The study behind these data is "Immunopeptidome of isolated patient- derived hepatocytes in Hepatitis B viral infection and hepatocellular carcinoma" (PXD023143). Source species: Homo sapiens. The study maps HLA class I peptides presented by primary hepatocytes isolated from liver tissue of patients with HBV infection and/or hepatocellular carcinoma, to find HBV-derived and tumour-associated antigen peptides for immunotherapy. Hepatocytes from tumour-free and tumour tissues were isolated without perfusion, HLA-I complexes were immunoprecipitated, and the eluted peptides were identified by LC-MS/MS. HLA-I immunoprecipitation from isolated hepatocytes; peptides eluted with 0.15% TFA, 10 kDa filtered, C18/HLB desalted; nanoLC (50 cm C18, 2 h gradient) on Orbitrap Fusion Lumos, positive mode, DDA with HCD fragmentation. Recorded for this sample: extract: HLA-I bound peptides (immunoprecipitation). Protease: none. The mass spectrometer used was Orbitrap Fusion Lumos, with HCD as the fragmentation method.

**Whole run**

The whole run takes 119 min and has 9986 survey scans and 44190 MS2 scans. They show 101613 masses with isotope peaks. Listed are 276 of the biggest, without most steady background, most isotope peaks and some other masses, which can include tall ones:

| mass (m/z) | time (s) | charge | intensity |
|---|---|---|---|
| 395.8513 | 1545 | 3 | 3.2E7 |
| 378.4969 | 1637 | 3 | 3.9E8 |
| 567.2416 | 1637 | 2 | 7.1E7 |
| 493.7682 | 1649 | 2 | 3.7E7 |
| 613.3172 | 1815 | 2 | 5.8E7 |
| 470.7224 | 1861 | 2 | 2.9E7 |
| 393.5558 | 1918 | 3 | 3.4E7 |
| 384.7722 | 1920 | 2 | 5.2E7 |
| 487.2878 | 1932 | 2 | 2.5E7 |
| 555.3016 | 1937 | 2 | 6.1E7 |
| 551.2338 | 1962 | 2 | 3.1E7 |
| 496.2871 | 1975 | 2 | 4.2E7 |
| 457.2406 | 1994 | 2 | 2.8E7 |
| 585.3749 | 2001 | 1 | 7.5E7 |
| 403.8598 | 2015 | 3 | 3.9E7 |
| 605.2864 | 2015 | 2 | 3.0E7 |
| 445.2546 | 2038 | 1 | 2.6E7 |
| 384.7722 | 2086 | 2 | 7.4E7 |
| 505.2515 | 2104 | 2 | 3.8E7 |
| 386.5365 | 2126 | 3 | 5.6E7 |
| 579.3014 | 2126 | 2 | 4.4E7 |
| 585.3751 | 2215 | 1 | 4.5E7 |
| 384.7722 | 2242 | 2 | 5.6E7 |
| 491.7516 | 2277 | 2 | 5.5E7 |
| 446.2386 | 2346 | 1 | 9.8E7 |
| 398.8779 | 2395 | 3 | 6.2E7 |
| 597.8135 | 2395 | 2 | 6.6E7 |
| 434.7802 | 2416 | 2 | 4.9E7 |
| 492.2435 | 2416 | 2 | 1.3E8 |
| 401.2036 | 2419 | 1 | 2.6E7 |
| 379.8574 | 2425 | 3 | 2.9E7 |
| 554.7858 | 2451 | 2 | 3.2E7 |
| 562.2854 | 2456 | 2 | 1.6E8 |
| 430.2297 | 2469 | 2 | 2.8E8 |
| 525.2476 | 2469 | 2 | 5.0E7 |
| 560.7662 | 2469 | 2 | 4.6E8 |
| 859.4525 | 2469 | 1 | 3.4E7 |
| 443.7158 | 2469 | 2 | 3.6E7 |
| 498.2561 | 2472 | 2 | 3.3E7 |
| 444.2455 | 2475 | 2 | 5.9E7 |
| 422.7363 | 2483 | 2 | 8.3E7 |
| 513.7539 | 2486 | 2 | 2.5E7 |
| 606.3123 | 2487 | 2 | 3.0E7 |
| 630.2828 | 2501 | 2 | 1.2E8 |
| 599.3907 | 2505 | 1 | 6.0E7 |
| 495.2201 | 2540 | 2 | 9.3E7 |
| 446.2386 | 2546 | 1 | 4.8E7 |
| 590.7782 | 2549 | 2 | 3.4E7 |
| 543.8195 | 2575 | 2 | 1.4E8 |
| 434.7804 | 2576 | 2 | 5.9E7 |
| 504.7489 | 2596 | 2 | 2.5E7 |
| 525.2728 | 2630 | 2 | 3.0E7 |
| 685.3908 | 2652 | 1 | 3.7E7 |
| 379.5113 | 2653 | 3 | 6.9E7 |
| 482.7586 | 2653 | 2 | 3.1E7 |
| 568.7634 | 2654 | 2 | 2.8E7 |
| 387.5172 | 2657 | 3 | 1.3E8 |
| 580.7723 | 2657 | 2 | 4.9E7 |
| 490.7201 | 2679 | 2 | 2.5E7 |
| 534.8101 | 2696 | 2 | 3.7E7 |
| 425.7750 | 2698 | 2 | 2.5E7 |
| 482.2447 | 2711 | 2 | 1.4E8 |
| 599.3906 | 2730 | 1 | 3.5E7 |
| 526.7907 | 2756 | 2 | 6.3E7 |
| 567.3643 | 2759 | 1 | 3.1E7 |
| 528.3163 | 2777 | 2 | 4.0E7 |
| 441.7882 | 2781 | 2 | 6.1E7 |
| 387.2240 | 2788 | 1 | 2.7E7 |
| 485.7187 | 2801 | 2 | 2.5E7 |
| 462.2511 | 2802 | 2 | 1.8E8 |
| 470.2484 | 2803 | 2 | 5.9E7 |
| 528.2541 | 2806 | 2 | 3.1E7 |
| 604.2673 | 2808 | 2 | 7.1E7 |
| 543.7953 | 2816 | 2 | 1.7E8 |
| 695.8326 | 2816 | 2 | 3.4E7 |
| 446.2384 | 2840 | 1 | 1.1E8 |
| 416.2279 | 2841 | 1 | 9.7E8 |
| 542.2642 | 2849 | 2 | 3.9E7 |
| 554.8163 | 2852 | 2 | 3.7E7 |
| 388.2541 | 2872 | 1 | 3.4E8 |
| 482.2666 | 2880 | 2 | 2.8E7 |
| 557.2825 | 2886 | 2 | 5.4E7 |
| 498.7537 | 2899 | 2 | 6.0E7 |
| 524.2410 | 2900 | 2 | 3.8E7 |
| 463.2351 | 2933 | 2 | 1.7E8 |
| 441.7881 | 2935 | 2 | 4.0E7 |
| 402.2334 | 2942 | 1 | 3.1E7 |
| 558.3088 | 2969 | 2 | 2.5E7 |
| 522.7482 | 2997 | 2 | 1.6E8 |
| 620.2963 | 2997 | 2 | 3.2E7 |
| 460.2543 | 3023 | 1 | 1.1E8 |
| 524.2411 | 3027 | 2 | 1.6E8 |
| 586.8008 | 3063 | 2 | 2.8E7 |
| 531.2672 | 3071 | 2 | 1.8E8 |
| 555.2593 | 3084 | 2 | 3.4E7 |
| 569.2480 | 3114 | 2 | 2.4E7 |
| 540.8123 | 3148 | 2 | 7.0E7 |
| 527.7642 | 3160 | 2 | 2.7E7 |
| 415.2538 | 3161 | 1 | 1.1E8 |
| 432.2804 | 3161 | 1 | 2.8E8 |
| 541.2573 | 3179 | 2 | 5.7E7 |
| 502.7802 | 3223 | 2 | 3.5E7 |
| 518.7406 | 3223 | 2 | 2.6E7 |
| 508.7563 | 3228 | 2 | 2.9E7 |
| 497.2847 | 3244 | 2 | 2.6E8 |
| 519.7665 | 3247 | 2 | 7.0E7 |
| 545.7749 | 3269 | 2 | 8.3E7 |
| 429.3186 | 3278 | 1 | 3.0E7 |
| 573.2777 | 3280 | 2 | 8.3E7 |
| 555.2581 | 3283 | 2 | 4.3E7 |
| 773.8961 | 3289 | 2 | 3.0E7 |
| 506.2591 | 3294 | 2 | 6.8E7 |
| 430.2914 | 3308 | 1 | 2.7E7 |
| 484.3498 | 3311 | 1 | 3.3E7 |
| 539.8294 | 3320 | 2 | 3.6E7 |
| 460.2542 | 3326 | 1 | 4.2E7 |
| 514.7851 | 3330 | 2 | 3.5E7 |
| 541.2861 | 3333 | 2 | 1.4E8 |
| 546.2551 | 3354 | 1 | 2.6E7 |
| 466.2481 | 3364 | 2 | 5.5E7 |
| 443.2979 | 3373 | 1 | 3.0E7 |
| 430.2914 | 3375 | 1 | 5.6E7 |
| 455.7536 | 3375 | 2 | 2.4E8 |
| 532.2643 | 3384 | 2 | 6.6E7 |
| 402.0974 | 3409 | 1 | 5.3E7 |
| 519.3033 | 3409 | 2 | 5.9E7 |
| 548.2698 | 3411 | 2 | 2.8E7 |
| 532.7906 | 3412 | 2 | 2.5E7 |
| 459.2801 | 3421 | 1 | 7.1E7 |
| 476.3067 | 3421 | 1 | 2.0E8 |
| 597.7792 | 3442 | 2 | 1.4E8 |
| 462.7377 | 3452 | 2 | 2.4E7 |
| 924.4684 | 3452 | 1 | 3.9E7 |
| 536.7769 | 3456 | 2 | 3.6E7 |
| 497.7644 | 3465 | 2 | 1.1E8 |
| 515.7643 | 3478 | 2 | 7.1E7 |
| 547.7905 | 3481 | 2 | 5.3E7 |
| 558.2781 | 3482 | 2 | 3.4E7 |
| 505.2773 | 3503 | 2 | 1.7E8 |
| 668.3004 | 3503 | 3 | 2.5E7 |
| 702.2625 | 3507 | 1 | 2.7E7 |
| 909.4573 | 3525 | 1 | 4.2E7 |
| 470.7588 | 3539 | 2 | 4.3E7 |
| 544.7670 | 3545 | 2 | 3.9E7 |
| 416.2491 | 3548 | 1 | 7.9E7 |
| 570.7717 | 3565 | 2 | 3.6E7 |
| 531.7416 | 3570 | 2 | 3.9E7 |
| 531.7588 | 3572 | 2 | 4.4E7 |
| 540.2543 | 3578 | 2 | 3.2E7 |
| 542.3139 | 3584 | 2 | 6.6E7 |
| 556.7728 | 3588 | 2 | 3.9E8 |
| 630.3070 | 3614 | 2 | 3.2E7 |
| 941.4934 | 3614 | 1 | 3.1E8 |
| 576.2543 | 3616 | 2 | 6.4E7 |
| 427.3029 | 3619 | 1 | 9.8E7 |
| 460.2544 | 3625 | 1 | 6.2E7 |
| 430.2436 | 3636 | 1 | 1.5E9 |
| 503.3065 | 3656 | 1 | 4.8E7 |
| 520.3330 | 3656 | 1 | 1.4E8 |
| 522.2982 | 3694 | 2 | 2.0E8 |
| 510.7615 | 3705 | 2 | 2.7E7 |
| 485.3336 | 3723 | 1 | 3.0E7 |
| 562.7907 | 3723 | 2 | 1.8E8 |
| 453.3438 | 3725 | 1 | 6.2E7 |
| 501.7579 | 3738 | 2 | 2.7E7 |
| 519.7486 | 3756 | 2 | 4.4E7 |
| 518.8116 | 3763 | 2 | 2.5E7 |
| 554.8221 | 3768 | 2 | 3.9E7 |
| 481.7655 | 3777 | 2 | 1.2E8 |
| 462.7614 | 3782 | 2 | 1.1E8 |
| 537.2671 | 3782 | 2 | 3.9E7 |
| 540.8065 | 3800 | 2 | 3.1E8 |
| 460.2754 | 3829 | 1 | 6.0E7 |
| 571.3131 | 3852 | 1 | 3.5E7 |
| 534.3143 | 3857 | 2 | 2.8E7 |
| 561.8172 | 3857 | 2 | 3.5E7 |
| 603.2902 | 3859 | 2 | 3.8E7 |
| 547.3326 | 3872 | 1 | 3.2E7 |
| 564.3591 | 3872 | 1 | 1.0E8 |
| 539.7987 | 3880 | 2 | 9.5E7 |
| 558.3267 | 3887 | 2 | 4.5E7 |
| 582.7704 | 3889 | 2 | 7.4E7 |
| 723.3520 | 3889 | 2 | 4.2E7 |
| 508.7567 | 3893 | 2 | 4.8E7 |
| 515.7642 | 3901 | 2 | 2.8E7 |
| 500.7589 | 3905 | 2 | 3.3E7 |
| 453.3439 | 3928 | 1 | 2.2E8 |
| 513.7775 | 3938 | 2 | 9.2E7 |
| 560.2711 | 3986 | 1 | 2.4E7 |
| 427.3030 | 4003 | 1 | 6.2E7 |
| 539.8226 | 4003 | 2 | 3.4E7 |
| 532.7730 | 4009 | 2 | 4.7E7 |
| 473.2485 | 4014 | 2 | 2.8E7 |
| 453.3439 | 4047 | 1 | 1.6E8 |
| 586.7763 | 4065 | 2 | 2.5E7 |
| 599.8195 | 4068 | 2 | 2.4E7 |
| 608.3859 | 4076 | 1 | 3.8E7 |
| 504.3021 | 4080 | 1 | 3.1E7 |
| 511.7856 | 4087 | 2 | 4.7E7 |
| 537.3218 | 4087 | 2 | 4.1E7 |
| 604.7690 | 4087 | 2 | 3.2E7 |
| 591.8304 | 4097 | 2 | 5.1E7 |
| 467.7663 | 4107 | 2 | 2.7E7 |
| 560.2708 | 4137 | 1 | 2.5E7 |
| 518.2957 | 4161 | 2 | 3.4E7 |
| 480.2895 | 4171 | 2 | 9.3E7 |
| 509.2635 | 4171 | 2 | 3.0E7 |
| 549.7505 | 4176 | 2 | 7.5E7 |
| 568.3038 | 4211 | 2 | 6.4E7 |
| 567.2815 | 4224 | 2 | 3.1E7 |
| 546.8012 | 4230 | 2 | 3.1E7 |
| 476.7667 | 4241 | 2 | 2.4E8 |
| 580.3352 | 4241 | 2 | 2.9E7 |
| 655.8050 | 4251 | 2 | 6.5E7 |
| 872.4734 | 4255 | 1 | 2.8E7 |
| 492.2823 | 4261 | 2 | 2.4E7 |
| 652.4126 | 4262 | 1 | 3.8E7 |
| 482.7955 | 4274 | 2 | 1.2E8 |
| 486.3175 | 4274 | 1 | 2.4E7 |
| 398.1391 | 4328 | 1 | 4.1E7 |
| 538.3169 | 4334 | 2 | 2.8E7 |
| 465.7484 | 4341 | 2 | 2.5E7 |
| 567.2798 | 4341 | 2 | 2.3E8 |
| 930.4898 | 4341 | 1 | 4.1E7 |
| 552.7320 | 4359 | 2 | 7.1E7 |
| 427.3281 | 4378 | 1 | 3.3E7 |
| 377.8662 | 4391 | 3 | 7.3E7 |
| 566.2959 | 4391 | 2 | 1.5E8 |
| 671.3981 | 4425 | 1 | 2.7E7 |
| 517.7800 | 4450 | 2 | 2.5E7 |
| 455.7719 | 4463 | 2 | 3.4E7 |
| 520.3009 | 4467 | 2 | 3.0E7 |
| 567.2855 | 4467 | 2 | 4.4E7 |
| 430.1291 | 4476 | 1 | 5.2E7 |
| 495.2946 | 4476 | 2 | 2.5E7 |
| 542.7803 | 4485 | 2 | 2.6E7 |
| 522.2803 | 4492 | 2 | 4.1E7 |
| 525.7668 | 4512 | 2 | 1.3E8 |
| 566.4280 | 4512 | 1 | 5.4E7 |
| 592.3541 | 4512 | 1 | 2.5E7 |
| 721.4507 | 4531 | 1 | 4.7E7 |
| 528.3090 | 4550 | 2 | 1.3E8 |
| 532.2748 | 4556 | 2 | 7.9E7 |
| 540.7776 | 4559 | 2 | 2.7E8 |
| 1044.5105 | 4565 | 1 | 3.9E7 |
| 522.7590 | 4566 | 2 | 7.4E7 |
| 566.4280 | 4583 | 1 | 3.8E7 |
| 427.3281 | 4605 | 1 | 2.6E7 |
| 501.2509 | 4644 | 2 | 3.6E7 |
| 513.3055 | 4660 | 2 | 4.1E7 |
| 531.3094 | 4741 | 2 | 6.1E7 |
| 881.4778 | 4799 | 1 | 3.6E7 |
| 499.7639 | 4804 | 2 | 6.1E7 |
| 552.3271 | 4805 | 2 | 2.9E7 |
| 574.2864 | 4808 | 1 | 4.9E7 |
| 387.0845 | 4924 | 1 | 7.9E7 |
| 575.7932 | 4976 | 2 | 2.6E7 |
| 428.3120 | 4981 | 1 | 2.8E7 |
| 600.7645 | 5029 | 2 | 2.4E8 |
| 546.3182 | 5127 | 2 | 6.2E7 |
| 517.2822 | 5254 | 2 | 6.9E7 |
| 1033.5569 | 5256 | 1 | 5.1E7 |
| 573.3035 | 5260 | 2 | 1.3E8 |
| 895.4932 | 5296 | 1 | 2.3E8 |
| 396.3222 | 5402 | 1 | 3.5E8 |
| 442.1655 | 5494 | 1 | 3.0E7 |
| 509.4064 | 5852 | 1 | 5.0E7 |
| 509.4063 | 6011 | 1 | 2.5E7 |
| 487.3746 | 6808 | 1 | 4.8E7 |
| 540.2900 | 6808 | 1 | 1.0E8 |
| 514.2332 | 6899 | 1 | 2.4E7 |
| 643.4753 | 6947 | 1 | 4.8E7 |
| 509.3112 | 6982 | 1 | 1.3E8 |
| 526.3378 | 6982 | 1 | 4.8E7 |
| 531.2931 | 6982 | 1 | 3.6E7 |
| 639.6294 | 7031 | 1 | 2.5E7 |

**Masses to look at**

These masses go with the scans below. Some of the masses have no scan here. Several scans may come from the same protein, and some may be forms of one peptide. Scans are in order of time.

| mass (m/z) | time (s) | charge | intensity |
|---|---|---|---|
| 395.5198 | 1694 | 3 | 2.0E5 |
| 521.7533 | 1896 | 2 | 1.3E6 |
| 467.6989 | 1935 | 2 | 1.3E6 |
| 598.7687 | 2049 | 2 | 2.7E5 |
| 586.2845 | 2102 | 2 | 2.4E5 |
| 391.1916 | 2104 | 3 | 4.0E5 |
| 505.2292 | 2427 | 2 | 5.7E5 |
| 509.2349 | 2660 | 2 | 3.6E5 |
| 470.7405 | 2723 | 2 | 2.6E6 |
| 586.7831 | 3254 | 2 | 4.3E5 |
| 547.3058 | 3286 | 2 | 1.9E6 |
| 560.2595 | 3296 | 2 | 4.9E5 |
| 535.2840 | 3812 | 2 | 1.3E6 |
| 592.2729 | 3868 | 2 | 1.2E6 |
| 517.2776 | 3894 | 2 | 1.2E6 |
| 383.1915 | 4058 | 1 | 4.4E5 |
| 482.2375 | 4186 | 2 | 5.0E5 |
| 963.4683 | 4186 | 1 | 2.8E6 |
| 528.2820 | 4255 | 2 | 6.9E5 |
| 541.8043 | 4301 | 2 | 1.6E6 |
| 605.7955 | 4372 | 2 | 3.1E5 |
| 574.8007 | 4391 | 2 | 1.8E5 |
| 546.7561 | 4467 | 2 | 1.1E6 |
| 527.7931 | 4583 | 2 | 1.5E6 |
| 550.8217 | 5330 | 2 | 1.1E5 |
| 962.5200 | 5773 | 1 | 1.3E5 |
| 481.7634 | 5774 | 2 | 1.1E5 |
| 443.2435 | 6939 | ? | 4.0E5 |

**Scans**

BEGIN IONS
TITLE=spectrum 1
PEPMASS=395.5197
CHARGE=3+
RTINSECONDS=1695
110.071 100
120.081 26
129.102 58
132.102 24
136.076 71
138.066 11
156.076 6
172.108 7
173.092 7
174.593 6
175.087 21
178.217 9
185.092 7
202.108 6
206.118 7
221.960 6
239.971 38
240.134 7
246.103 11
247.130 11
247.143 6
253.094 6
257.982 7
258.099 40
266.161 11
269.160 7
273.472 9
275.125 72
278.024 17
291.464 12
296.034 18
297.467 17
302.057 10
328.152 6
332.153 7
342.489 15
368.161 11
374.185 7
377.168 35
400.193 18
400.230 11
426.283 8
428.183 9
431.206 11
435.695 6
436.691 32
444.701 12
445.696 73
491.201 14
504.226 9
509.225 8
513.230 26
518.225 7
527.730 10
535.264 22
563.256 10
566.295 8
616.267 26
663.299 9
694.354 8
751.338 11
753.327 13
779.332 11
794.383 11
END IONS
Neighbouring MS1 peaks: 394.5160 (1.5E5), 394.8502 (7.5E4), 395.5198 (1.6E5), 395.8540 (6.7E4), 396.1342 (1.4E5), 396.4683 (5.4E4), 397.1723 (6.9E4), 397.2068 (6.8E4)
Candidate: HHTDQRDYI
How sure: confident
Competing matches: nothing close
Source protein: E3 ubiquitin-protein ligase ZFP91 (ZFP91, Q96JP5)
Identified fragments: y1 (132.102); y4 (566.295); y5 (694.354); b2 (275.125); b2++ (138.066); b4 (491.201); b4++ (246.103); b7++ (445.696); b7-H2O++ (436.691); b8-H2O++ (518.225); a2 (247.130); int DQR (400.193); int QRDY (563.256); imm(H) (110.071); imm(Y) (136.076)

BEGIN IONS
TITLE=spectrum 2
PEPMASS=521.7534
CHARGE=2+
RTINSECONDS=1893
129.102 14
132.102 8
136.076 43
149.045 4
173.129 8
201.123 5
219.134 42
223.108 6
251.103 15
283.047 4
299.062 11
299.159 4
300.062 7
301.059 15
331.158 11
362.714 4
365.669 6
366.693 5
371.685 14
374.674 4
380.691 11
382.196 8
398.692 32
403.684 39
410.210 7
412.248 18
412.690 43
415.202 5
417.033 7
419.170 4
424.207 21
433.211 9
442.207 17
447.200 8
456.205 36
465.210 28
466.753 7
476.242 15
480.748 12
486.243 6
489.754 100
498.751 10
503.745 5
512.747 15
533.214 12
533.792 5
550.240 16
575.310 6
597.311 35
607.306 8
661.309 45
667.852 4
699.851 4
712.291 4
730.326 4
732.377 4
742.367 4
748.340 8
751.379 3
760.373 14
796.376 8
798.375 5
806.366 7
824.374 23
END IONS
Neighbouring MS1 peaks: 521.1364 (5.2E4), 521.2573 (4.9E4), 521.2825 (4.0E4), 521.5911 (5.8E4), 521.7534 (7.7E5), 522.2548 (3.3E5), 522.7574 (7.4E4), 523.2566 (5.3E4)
Candidate: M[+15.9949]RDGGKYSL
How sure: confident
Competing matches: nothing close
Source protein: NCK-interacting protein with SH3 domain (NCKIPSD, Q9NZQ3)
Identified fragments: y1 (132.102); y2 (219.134); y3 (382.196); b3 (419.170); b5 (533.214); b6 (661.309); b6++ (331.158); b7 (824.374); b7++ (412.690); b8++ (456.205); y2-H2O (201.123); y6-NH3 (607.306); b6-CH4SO (597.311); b7-CH4SO (760.373); b7-H2O (806.366); b7-H2O++ (403.684); b8-H2O++ (447.200); a7 (796.376); parent-CH4SO++ (489.754); parent-H2O++ (512.747); imm(Y) (136.076)

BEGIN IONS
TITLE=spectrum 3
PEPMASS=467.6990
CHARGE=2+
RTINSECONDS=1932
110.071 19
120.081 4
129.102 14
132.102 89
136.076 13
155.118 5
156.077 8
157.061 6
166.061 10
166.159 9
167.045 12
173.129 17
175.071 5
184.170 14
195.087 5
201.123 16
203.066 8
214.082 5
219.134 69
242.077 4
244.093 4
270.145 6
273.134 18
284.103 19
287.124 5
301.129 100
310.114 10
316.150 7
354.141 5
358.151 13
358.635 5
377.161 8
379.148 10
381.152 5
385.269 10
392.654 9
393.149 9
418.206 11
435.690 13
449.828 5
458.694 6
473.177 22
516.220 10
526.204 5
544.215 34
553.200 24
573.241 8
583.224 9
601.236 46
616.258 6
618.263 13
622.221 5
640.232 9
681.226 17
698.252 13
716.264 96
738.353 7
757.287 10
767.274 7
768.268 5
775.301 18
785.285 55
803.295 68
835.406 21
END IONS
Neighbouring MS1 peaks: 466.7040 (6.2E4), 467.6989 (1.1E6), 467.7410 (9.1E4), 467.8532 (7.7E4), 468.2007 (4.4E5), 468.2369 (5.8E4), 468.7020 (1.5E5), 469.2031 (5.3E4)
Candidate: YHGDAGDSL
How sure: confident
Competing matches: nothing close
Source protein: Angiopoietin-related protein 6 (ANGPTL6, Q8NI99)
Identified fragments: y1 (132.102); y2 (219.134); b2 (301.129); b3 (358.151); b4 (473.177); b5 (544.215); b6 (601.236); b7 (716.264); b7++ (358.635); b8 (803.295); y2-H2O (201.123); y3-H2O (316.150); y7-H2O (616.258); y8-H2O++ (377.161); b5-H2O (526.204); b6-H2O (583.224); b7-H2O (698.252); b8-H2O (785.285); b8-H2O++ (393.149); a2 (273.134); a5 (516.220); a6 (573.241); a8 (775.301); parent-H2O++ (458.694); int DS-CO (175.071); int HG (195.087); int DS (203.066); int GDA (244.093); int HGD (310.114); int HGDA (381.152); imm(H) (110.071); imm(Y) (136.076)

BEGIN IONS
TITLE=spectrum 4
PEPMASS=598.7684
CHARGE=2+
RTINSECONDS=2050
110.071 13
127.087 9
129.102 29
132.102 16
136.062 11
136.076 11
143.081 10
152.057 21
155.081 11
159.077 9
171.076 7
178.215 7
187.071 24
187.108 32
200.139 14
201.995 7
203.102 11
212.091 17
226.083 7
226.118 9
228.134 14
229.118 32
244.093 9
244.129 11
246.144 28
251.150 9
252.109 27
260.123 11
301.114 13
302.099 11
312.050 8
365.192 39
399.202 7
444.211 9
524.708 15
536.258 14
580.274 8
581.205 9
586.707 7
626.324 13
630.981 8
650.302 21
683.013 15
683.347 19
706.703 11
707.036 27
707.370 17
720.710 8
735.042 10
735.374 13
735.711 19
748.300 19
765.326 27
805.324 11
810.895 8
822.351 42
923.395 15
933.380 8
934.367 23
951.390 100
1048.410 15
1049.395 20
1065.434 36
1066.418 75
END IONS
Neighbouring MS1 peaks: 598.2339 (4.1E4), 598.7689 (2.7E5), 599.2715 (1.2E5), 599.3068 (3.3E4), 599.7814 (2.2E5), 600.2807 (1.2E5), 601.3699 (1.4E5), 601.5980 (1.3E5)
Candidate: NHLGNNDGENL
How sure: confident
Competing matches: nothing close
Source protein: Inositol-3-phosphate synthase 1 (ISYNA1, Q9NPH2)
Identified fragments: y1 (132.102); y2 (246.144); b2 (252.109); b3 (365.192); b5 (536.258); b6 (650.302); b7 (765.326); b8 (822.351); b9 (951.390); b10 (1065.434); y2-H2O (228.134); y2-NH3 (229.118); b7-NH3 (748.300); b8-NH3 (805.324); b9-H2O (933.380); b9-NH3 (934.367); b10-NH3 (1048.410); b10-NH3++ (524.708); a9 (923.395); int GE-CO (159.077); int GE (187.071); int EN-H2O (226.083); int EN (244.093); int HL (251.150); int GEN (301.114); int DGE (302.099); imm(H) (110.071)

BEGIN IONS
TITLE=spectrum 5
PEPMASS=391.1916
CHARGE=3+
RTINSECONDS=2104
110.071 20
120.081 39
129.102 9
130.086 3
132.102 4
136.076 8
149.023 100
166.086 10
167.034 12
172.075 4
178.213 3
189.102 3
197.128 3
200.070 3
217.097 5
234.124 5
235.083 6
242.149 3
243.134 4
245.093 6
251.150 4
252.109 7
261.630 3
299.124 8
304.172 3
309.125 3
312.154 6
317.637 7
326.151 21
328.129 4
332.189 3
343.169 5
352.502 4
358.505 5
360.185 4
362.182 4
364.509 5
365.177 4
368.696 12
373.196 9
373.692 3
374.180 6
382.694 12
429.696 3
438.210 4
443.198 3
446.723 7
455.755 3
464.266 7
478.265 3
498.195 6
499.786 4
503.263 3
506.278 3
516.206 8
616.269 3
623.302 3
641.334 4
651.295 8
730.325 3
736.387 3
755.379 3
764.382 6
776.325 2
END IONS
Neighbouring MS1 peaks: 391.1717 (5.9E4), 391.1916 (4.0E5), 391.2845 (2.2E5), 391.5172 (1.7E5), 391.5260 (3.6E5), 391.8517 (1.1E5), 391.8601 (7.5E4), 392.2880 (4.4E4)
Candidate: NHNRELQNF
How sure: confident
Competing matches: nothing close
Source protein: Inositol 1,4,5-trisphosphate-gated calcium channel ITPR2 (ITPR2, Q14571)
Identified fragments: y1 (166.086); b2 (252.109); b4++ (261.630); b5 (651.295); b5++ (326.151); b6 (764.382); b6++ (382.694); b7++ (446.723); y4-H2O (503.263); b2-NH3 (235.083); b5-NH3++ (317.637); b6-H2O++ (373.692); b6-NH3++ (374.180); b7-NH3++ (438.210); a5 (623.302); a6 (736.387); imm(H) (110.071); imm(F) (120.081)

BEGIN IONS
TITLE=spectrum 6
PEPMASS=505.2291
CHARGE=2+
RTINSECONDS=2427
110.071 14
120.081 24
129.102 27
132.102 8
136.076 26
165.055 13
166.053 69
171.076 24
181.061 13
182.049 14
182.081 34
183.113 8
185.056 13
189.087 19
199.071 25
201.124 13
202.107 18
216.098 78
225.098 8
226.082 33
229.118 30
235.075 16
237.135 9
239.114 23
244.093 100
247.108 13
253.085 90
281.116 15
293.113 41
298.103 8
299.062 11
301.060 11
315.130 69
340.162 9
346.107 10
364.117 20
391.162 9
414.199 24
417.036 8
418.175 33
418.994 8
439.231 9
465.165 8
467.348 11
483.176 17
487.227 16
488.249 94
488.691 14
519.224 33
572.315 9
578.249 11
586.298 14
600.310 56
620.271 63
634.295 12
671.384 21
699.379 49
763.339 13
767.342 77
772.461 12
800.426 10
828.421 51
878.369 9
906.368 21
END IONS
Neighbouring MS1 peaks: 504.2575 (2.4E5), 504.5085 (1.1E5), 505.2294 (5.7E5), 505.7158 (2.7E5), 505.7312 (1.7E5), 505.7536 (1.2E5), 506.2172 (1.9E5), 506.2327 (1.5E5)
Candidate: NEAVLTESM[+15.9949]
How sure: confident
Competing matches: nothing close
Source protein: Protein diaphanous homolog 1 (DIAPH1, O60610)
Identified fragments: y1 (166.053); y2 (253.085); y4 (483.176); b2 (244.093); b3 (315.130); b4 (414.199); y2-CH4SO (189.087); y2-H2O (235.075); y3-H2O (364.117); y4-H2O (465.165); y5-H2O (578.249); b2-H2O (226.082); b3-NH3 (298.103); a2 (216.098)

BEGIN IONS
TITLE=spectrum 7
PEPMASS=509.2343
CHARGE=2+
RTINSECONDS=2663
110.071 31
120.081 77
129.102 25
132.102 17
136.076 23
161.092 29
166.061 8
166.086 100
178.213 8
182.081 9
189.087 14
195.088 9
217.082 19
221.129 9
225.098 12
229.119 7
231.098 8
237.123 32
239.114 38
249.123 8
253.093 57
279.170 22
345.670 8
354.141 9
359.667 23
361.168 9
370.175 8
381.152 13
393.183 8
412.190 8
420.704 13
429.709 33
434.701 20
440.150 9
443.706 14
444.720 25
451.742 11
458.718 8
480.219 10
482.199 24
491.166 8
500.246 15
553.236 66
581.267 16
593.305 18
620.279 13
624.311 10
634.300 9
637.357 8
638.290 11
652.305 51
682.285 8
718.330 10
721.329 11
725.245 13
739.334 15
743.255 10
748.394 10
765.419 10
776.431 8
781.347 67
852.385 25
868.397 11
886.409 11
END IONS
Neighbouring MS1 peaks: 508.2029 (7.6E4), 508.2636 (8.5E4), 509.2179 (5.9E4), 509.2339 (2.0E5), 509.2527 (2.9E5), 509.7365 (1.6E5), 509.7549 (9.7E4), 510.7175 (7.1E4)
Candidate: THDQAVEAF
How sure: confident
Competing matches: nothing close
Source protein: E3 ubiquitin-protein ligase PDZRN3 (PDZRN3, Q9UPQ7)
Identified fragments: y1 (166.086); y2 (237.123); b2 (239.114); b3 (354.141); b4 (482.199); b5 (553.236); b6 (652.305); b7 (781.347); b8 (852.385); b6-H2O (634.300); a6 (624.311); int HD-CO (225.098); int VE (229.119); int HD (253.093); int HDQ (381.152); imm(H) (110.071); imm(F) (120.081)

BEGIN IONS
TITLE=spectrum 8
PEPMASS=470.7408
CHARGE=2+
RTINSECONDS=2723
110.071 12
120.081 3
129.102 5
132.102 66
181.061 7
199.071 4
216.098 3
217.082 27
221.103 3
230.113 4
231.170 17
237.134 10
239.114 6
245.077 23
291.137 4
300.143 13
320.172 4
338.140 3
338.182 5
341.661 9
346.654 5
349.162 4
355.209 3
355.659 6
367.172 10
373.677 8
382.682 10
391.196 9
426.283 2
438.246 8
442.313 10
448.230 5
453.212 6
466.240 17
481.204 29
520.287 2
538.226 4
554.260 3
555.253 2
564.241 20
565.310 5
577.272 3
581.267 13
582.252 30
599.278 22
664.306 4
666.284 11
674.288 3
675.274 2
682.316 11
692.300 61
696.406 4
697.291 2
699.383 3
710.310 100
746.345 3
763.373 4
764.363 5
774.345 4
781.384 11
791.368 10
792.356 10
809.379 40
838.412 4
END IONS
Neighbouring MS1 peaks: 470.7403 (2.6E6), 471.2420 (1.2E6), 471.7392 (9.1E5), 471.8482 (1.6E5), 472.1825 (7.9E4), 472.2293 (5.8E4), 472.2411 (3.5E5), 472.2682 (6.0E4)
Candidate: DEVHTQVL
How sure: confident
Competing matches: nothing close
Source protein: Serpin B8 (SERPINB8, P50452)
Identified fragments: y1 (132.102); y2 (231.170); y6 (696.406); b2 (245.077); b4 (481.204); b5 (582.252); b6 (710.310); b6++ (355.659); b7 (809.379); b5-H2O (564.241); b6-H2O (692.300); b6-H2O++ (346.654); b7-H2O (791.368); b7-NH3 (792.356); a2 (217.082); a4 (453.212); a5 (554.260); a6 (682.316); a7 (781.384); int HT-H2O (221.103); int TQ (230.113); int VH (237.134); int HT (239.114); int VHT-H2O (320.172); int VHT (338.182); int HTQ-H2O (349.162); int HTQ (367.172); int VHTQ (466.240); imm(H) (110.071)

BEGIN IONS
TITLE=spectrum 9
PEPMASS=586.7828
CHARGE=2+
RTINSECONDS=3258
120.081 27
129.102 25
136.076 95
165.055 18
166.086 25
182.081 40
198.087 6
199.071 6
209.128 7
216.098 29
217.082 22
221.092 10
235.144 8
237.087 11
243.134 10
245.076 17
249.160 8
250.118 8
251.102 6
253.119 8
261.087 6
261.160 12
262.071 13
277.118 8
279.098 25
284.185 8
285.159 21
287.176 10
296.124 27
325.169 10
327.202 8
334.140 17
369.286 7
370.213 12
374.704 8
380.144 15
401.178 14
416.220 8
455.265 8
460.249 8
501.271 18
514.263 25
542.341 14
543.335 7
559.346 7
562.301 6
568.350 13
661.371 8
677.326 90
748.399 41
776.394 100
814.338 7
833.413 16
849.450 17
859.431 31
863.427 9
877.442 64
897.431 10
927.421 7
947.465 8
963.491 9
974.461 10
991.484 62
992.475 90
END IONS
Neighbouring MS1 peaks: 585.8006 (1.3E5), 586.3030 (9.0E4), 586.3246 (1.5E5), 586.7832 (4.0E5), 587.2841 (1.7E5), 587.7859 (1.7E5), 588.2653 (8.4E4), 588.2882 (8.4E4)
Candidate: DERIYVTNY
How sure: confident
Competing matches: nothing close
Source protein: Olfactomedin-like protein 2B (OLFML2B, Q68BL8)
Identified fragments: y1 (182.081); y2 (296.124); b2 (245.076); b3 (401.178); b4 (514.263); b5 (677.326); b6 (776.394); b7 (877.442); b8 (991.484); y2-NH3 (279.098); y3-NH3 (380.144); b7-H2O (859.431); b8-NH3 (974.461); a2 (217.082); a6 (748.399); a7 (849.450); a8 (963.491); int TN-H2O (198.087); int TN (216.098); int ERIY (562.301); imm(Y) (136.076)

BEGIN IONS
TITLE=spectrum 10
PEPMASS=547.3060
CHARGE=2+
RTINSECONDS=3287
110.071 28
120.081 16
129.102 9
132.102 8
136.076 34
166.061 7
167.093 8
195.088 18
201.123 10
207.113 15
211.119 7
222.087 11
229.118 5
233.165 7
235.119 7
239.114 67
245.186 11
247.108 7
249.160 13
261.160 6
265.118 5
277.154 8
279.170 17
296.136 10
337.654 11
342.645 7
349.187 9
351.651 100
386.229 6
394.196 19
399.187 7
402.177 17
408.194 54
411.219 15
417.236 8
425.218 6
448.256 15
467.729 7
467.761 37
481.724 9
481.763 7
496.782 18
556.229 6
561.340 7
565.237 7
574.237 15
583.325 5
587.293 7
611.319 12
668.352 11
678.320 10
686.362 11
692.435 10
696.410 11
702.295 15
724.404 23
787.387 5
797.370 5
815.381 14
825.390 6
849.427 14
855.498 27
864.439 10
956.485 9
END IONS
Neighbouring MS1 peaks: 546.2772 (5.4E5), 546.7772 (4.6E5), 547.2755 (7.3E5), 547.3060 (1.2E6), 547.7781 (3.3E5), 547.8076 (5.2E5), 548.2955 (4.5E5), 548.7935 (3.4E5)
Candidate: THYGKVYLL
How sure: confident
Competing matches: nothing close
Source protein: Vacuolar protein sorting-associated protein 41 homolog (VPS41, P49754)
Identified fragments: y1 (132.102); y2 (245.186); y6 (692.435); y7 (855.498); y8++ (496.782); b2 (239.114); b3 (402.177); b5 (587.293); b6 (686.362); b7 (849.427); b7++ (425.218); b8++ (481.763); b6-H2O (668.352); a2 (211.119); int YGK (349.187); int YGKV (448.256); imm(H) (110.071); imm(Y) (136.076)

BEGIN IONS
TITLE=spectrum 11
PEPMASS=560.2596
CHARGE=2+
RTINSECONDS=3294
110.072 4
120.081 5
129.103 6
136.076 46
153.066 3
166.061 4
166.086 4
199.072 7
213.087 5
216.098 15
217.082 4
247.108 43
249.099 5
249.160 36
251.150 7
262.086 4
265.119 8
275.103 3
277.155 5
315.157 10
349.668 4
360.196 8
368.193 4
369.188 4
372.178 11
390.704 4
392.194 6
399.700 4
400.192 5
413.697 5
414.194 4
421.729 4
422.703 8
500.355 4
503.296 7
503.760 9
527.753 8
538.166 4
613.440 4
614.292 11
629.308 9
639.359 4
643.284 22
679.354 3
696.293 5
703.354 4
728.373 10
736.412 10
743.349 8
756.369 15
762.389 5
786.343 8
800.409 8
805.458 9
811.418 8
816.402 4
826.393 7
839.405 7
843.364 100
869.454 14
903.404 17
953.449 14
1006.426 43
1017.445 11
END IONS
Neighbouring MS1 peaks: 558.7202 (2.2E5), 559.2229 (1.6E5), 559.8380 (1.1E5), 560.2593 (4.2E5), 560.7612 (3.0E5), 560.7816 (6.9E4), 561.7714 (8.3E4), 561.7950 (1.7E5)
Candidate: IYGGDYERF
How sure: confident
Competing matches: nothing close
Source protein: Pantothenate kinase 1 (PANK1, Q8TE04) (or a close relative)
Identified fragments: y1 (166.086); y4 (614.292); y6 (786.343); y7 (843.364); y8 (1006.426); b2 (277.155); a2 (249.160); imm(F) (120.081); imm(Y) (136.076)

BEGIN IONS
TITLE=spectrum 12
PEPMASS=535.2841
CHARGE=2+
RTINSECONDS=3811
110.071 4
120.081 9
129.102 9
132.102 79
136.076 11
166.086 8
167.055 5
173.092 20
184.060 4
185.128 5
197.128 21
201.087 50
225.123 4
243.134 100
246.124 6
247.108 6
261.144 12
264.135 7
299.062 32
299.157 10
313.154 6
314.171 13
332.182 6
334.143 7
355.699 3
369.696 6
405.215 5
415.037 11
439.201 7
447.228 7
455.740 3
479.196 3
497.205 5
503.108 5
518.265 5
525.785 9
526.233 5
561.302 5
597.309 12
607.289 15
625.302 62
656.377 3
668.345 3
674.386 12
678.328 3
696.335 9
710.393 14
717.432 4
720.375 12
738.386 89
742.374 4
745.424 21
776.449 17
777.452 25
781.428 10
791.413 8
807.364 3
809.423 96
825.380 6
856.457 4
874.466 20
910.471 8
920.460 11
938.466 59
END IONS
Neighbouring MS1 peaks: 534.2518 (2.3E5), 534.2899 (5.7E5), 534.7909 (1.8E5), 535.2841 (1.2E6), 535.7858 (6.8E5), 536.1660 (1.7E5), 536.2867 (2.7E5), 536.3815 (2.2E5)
Candidate: KYM[+15.9949]SVIAEL
How sure: confident
Competing matches: nothing close
Source protein: ATP synthase mitochondrial F1 complex assembly factor 1 (ATPAF1, Q5TC12)
Identified fragments: y1 (132.102); y2 (261.144); y3 (332.182); b3 (439.201); b4 (526.233); b5 (625.302); b5++ (313.154); b6 (738.386); b6++ (369.696); b7 (809.423); b7++ (405.215); b8 (938.466); y2-H2O (243.134); y3-H2O (314.171); b5-CH4SO (561.302); b5-H2O (607.289); b6-CH4SO (674.386); b6-H2O (720.375); b7-CH4SO (745.424); b7-H2O (791.413); b8-CH4SO (874.466); b8-H2O (920.460); a5 (597.309); a6 (710.393); a7 (781.428); a8 (910.471); int AE-CO (173.092); int IA (185.128); int AE (201.087); int M[+15.9949]SV (334.143); int M[+15.9949]SVI (447.228); int YM[+15.9949]SV (497.205); imm(Y) (136.076)

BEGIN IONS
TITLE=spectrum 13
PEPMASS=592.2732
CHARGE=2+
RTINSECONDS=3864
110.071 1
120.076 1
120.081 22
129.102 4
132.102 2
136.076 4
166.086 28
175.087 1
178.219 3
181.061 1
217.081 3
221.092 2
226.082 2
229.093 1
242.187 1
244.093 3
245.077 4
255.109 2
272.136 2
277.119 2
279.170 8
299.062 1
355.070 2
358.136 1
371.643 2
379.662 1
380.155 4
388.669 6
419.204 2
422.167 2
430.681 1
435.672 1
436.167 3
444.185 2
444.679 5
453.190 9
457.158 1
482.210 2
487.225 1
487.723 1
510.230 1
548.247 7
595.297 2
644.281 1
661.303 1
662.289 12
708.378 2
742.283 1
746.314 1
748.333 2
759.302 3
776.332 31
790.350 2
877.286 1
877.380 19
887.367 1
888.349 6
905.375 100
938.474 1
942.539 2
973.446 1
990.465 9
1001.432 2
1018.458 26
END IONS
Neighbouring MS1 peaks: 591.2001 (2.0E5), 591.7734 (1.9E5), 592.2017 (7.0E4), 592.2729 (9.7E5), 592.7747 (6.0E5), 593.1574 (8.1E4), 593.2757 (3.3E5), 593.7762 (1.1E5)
Candidate: DRFENNELF
How sure: confident
Competing matches: nothing close
Source protein: Protein diaphanous homolog 1 (DIAPH1, O60610)
Identified fragments: y1 (166.086); y2 (279.170); b2 (272.136); b3 (419.204); b4 (548.247); b5 (662.289); b6 (776.332); b6++ (388.669); b7 (905.375); b7++ (453.190); b8 (1018.458); b2-NH3 (255.109); b5-H2O (644.281); b6-NH3 (759.302); b6-H2O++ (379.662); b6-NH3++ (380.155); b7-H2O (887.367); b7-NH3 (888.349); b7-H2O++ (444.185); b7-NH3++ (444.679); b8-NH3 (1001.432); a6 (748.333); a7 (877.380); a8 (990.465); int EN-H2O (226.082); int NN (229.093); int EN (244.093); int FE (277.119); int ENN (358.136); imm(F) (120.081)

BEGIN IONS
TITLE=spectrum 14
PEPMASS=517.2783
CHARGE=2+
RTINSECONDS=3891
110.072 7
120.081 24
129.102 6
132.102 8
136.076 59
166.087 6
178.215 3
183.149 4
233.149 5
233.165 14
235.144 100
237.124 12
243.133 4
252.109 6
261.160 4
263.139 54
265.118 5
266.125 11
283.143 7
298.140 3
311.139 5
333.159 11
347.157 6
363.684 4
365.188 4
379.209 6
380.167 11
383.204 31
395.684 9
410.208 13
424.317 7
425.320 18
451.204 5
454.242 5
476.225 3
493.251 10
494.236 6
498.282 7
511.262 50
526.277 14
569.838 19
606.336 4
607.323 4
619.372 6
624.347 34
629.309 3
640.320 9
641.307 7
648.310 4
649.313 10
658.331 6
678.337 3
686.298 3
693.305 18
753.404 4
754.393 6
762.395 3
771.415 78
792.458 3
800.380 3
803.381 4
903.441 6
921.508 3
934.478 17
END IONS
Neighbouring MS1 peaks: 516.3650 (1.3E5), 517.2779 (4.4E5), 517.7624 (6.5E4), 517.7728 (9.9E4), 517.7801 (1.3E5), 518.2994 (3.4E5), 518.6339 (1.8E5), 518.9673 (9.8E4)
Candidate: VYFIGAHNI
How sure: confident
Competing matches: nothing close
Source protein: Interleukin-17 receptor B (IL17RB, Q9NRM6)
Identified fragments: y1 (132.102); y3 (383.204); y4 (454.242); y5 (511.262); y6 (624.347); y7 (771.415); y8 (934.478); b2 (263.139); b3 (410.208); y5-NH3 (494.236); y6-NH3 (607.323); y7-NH3 (754.393); a2 (235.144); int FI-CO (233.165); int HN (252.109); int FI (261.160); int GAH (266.125); int YF-CO (283.143); int YF (311.139); int IGAH (379.209); int GAHN (380.167); imm(H) (110.072); imm(F) (120.081); imm(Y) (136.076)

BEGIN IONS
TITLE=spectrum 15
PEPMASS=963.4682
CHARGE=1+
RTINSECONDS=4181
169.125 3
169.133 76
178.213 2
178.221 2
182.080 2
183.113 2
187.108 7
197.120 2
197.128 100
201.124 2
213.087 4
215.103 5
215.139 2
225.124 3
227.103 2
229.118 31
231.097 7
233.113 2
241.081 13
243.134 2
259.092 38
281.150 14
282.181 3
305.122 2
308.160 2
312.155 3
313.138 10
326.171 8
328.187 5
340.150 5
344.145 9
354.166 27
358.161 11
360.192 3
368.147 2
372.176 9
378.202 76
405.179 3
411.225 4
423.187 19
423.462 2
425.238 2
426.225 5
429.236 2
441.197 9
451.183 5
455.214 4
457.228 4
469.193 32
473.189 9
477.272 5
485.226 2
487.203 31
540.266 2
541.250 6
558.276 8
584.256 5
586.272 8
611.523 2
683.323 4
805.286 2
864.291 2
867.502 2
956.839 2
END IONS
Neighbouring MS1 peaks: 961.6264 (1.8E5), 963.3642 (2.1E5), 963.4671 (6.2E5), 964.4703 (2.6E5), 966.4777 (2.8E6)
Candidate: EELDVPVY
How sure: confident
Competing matches: nothing close
Source protein: Formimidoyltransferase-cyclodeaminase (FTCD, O95954)
Identified fragments: y1 (182.080); y2 (281.150); y3 (378.202); y4 (477.272); b2 (259.092); b3 (372.176); b4 (487.203); b5 (586.272); b6 (683.323); y3-H2O (360.192); b4-H2O (469.193); a2 (231.097); a5 (558.276); int DVP (312.155); int LDV (328.187); int ELD-H2O (340.150); int ELD (358.161); int DVPV (411.225); int LDVP (425.238); int ELDV (457.228)

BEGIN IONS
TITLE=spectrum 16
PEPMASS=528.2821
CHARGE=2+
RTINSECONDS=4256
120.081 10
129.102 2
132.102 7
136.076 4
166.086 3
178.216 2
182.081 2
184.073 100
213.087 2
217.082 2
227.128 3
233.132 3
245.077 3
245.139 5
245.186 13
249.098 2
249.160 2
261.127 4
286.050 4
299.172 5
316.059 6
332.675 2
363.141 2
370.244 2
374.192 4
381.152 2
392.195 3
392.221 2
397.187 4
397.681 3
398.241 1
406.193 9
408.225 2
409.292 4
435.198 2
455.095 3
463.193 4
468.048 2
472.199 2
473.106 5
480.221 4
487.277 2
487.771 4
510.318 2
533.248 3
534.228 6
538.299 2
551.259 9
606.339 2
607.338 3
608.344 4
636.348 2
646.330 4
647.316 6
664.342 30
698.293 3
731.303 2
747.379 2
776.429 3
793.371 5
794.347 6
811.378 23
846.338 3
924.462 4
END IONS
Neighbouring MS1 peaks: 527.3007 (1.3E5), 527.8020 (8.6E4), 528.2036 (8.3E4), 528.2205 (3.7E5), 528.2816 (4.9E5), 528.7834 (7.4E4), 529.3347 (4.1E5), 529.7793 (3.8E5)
Candidate: QHDVALM[+15.9949]LL
How sure: confident
Competing matches: nothing close
Source protein: Ras-related protein Rab-26 (RAB26, Q9ULW5)
Identified fragments: y1 (132.102); y2 (245.186); y3 (392.221); b3 (381.152); b4 (480.221); b5 (551.259); b6 (664.342); b6++ (332.675); b7 (811.378); b7++ (406.193); b8 (924.462); b2-NH3 (249.098); b3-H2O (363.141); b4-NH3 (463.193); b5-H2O (533.248); b5-NH3 (534.228); b6-H2O (646.330); b6-NH3 (647.316); b7-CH4SO (747.379); b7-H2O (793.371); b7-NH3 (794.347); b7-H2O++ (397.187); b7-NH3++ (397.681); a6 (636.348)

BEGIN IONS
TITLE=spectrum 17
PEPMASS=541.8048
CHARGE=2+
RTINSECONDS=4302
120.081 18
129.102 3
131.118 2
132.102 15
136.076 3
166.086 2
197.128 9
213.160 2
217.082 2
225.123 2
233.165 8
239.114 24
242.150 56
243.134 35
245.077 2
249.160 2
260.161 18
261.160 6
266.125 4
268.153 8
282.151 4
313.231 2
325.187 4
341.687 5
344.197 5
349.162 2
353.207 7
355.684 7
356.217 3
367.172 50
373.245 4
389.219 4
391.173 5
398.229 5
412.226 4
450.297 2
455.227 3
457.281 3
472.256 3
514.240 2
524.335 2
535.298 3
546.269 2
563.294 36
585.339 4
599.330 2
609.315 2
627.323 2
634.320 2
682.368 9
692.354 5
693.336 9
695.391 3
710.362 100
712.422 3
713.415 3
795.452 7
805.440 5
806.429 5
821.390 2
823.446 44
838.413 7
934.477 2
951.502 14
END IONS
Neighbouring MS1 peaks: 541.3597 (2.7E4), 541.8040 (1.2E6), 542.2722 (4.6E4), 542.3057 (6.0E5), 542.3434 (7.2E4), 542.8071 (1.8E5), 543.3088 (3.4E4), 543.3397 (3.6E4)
Candidate: THQPVFIQL
How sure: confident
Competing matches: nothing close
Source protein: Inositol 1,4,5-trisphosphate-gated calcium channel ITPR2 (ITPR2, Q14571)
Identified fragments: y1 (132.102); y2 (260.161); y3 (373.245); b2 (239.114); b3 (367.172); b5 (563.294); b5++ (282.151); b6 (710.362); b6++ (355.684); b7 (823.446); b7++ (412.226); b8 (951.502); y2-H2O (242.150); y2-NH3 (243.134); y3-NH3 (356.217); b3-H2O (349.162); b5-NH3 (546.269); b6-H2O (692.354); b6-NH3 (693.336); b7-H2O (805.440); b8-NH3 (934.477); a5 (535.298); a6 (682.368); a7 (795.452); int PV (197.128); int FI-CO (233.165); int FI (261.160); int HQ (266.125); int QPV (325.187); int PVF (344.197); int FIQ (389.219); int PVFI (457.281); int QPVF (472.256); int PVFIQ (585.339); imm(F) (120.081)

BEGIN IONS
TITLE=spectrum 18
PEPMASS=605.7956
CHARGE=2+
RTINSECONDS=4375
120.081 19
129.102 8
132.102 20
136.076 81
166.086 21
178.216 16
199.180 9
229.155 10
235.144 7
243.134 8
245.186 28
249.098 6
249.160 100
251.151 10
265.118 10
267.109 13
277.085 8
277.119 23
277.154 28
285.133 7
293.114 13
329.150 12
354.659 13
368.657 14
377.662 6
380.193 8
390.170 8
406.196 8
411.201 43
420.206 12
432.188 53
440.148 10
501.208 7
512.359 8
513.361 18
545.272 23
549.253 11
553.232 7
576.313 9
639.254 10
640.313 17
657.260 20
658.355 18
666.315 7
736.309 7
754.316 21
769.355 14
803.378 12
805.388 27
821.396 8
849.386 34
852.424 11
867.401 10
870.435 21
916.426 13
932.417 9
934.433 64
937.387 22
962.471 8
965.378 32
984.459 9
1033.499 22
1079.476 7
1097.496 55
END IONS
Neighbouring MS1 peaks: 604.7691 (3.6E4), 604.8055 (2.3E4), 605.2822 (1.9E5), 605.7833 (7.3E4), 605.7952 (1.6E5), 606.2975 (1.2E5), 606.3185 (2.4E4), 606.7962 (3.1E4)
Candidate: IYEM[+15.9949]ILHEF
How sure: confident
Competing matches: nothing close
Source protein: Vacuolar protein sorting-associated protein 41 homolog (VPS41, P49754)
Identified fragments: y1 (166.086); y3 (432.188); y4 (545.272); y5 (658.355); y6 (805.388); y7 (934.433); y8 (1097.496); y8++ (549.253); b2 (277.154); b3 (406.196); b4 (553.232); b5 (666.315); y2-H2O (277.119); y7-CH4SO (870.435); y7-H2O (916.426); y8-CH4SO (1033.499); y8-H2O (1079.476); a2 (249.160); int HE-H2O (249.098); int LH (251.151); int YE-CO (265.118); int HE (267.109); int EM[+15.9949] (277.085); int YE (293.114); int LHE (380.193); int EM[+15.9949]I (390.170); int YEM[+15.9949] (440.148); imm(F) (120.081); imm(Y) (136.076)

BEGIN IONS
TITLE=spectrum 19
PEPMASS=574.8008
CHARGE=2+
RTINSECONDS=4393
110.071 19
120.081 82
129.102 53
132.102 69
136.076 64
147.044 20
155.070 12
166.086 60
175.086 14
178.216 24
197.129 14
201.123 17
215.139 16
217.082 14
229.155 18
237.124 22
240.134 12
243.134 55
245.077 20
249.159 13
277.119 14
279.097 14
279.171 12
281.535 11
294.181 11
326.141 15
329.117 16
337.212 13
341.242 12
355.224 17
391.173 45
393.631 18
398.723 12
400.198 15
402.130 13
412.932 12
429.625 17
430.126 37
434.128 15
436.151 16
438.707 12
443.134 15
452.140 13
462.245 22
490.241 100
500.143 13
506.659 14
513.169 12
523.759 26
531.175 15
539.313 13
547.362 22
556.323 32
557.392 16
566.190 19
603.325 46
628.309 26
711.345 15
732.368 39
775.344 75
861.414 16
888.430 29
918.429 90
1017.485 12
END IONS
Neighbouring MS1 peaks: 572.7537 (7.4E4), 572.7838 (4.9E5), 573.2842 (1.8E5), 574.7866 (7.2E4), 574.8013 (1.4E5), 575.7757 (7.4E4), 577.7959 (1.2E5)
Candidate: [-17.0265]-QHAAVLEEGVL
How sure: confident
Competing matches: nothing close
Source protein: Bifunctional 3'-phosphoadenosine 5'-phosphosulfate synthase 2 (PAPSS2, O95340) (or a close relative)
Identified fragments: y1 (132.102); b4 (391.173); b5 (490.241); b6 (603.325); b7 (732.368); b8 (861.414); b9 (918.429); a5 (462.245); imm(H) (110.071)

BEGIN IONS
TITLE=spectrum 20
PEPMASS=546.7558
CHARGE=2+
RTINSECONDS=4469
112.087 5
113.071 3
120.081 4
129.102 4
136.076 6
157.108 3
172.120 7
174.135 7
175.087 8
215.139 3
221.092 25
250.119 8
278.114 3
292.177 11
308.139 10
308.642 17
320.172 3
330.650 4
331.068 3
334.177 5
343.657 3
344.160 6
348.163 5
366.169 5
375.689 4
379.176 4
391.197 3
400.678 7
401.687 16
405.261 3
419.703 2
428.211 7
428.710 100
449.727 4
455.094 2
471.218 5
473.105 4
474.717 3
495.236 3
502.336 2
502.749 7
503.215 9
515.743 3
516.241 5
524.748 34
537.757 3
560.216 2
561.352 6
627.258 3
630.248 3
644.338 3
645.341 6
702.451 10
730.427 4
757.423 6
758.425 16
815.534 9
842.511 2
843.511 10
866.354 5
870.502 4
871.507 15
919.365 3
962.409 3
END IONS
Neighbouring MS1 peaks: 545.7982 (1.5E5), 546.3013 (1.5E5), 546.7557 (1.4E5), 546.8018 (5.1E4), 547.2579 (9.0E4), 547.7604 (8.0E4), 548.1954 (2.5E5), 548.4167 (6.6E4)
Candidate: no peptide assigned

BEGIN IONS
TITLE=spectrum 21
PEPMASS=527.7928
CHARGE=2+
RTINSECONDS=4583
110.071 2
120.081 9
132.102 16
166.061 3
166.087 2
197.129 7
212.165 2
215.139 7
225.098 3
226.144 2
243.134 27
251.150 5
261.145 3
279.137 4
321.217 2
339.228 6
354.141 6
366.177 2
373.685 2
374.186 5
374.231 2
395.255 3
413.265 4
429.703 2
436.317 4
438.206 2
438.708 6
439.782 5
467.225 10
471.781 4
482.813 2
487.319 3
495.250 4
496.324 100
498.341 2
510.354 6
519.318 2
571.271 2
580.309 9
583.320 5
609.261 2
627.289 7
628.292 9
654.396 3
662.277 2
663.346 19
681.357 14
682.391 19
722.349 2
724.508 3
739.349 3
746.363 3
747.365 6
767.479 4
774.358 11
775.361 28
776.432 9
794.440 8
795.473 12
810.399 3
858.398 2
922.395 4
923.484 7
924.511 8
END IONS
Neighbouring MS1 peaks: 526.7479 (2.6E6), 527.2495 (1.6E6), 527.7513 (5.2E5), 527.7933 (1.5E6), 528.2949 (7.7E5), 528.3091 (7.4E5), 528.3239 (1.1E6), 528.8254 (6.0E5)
Candidate: SHELITLEI
How sure: confident
Competing matches: nothing close
Source protein: Interferon-induced GTP-binding protein Mx1 (MX1, P20591)
Identified fragments: y1 (132.102); y2 (261.145); y3 (374.231); b2 (225.098); b3 (354.141); b4 (467.225); b5 (580.309); b6 (681.357); b7 (794.440); b8 (923.484); y2-H2O (243.134); b6-H2O (663.346); b7-H2O (776.432); imm(H) (110.071)

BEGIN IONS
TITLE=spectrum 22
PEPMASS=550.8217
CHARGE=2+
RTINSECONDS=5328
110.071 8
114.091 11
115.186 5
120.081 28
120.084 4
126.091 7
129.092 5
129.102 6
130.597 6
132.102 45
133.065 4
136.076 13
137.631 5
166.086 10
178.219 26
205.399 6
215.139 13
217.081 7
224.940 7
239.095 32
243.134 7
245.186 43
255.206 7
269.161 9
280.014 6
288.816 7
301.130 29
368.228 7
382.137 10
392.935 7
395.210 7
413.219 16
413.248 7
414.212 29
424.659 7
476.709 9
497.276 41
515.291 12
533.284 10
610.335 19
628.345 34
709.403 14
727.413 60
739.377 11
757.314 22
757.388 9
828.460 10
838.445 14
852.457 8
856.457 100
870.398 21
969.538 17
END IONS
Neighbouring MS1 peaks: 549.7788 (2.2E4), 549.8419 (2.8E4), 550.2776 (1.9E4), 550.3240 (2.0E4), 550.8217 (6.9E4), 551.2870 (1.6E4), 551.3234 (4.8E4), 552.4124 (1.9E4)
Candidate: YHITLVELL
How sure: confident
Competing matches: nothing close
Source protein: Inositol 1,4,5-trisphosphate-gated calcium channel ITPR2 (ITPR2, Q14571)
Identified fragments: y1 (132.102); y2 (245.186); b2 (301.130); b3 (414.212); b5 (628.345); b6 (727.413); b7 (856.457); b8 (969.538); y1-H2O (114.091); b5-H2O (610.335); b6-H2O (709.403); b7-H2O (838.445); a7 (828.460); int IT (215.139); int EL (243.134); imm(H) (110.071); imm(Y) (136.076)

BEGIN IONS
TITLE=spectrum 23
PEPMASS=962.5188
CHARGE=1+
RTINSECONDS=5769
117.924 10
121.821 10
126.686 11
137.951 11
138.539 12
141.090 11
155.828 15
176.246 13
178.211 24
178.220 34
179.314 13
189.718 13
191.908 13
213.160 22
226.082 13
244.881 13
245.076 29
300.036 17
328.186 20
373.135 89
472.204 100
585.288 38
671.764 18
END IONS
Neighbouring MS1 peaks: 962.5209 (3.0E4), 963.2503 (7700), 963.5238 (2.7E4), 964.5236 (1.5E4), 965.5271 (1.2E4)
Candidate: DEQVLVLF
How sure: confident
Competing matches: nothing close
Source protein: Protein diaphanous homolog 1 (DIAPH1, O60610)
Identified fragments: b2 (245.076); b3 (373.135); b4 (472.204); b5 (585.288); int VL (213.160)

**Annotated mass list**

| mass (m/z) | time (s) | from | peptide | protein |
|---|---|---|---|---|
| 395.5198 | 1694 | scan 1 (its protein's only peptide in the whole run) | HHTDQRDYI | ZFP91 (rests on one peptide) |
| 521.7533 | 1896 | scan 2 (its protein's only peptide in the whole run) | M[+15.9949]RDGGKYSL | NCKIPSD (rests on one peptide) |
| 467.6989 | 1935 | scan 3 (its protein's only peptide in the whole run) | YHGDAGDSL | ANGPTL6 (rests on one peptide) |
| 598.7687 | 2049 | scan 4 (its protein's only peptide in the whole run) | NHLGNNDGENL | ISYNA1 (rests on one peptide) |
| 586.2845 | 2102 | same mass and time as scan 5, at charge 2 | NHNRELQNF | ITPR2 |
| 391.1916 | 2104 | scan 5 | NHNRELQNF | ITPR2 |
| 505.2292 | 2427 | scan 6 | NEAVLTESM[+15.9949] | DIAPH1 |
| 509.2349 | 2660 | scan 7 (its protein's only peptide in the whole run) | THDQAVEAF | PDZRN3 (rests on one peptide) |
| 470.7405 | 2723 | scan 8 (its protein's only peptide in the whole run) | DEVHTQVL | SERPINB8 (rests on one peptide) |
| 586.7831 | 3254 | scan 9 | DERIYVTNY | OLFML2B |
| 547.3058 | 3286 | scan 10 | THYGKVYLL | VPS41 |
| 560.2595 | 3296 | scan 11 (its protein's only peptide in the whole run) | IYGGDYERF | PANK1 (or a close relative) (rests on one peptide) |
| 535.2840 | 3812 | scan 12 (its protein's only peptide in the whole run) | KYM[+15.9949]SVIAEL | ATPAF1 (rests on one peptide) |
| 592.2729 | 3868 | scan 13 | DRFENNELF | DIAPH1 |
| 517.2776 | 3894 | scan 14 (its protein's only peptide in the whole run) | VYFIGAHNI | IL17RB (rests on one peptide) |
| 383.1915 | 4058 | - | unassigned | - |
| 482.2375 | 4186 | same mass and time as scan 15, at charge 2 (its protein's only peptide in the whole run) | EELDVPVY | FTCD (rests on one peptide) |
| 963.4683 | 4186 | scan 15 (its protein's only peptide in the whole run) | EELDVPVY | FTCD (rests on one peptide) |
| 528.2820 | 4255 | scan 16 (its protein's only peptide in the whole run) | QHDVALM[+15.9949]LL | RAB26 (rests on one peptide) |
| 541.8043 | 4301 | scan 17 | THQPVFIQL | ITPR2 |
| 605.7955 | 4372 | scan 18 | IYEM[+15.9949]ILHEF | VPS41 |
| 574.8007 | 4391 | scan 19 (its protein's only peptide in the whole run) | [-17.0265]-QHAAVLEEGVL | PAPSS2 (or a close relative) (rests on one peptide) |
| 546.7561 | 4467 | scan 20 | unassigned | - |
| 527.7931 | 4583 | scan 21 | SHELITLEI | MX1 |
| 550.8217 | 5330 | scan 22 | YHITLVELL | ITPR2 |
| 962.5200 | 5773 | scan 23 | DEQVLVLF | DIAPH1 |
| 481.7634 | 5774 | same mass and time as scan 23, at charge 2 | DEQVLVLF | DIAPH1 |
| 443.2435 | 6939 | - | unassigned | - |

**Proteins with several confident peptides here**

- Scans 5, 17 and 22: 3 peptides of Inositol 1,4,5-trisphosphate-gated calcium channel ITPR2 (ITPR2, Q14571). These scans cover residues 1374-1382, 1504-1512 and 1931-1939 of its 2701 residues.
- Scans 6, 13 and 23: 3 peptides of Protein diaphanous homolog 1 (DIAPH1, O60610). These scans cover residues 89-96, 804-812 and 882-890 of its 1272 residues.
- Scans 10 and 18: 2 peptides of Vacuolar protein sorting-associated protein 41 homolog (VPS41, P49754). These scans cover residues 62-70 and 460-468 of its 854 residues.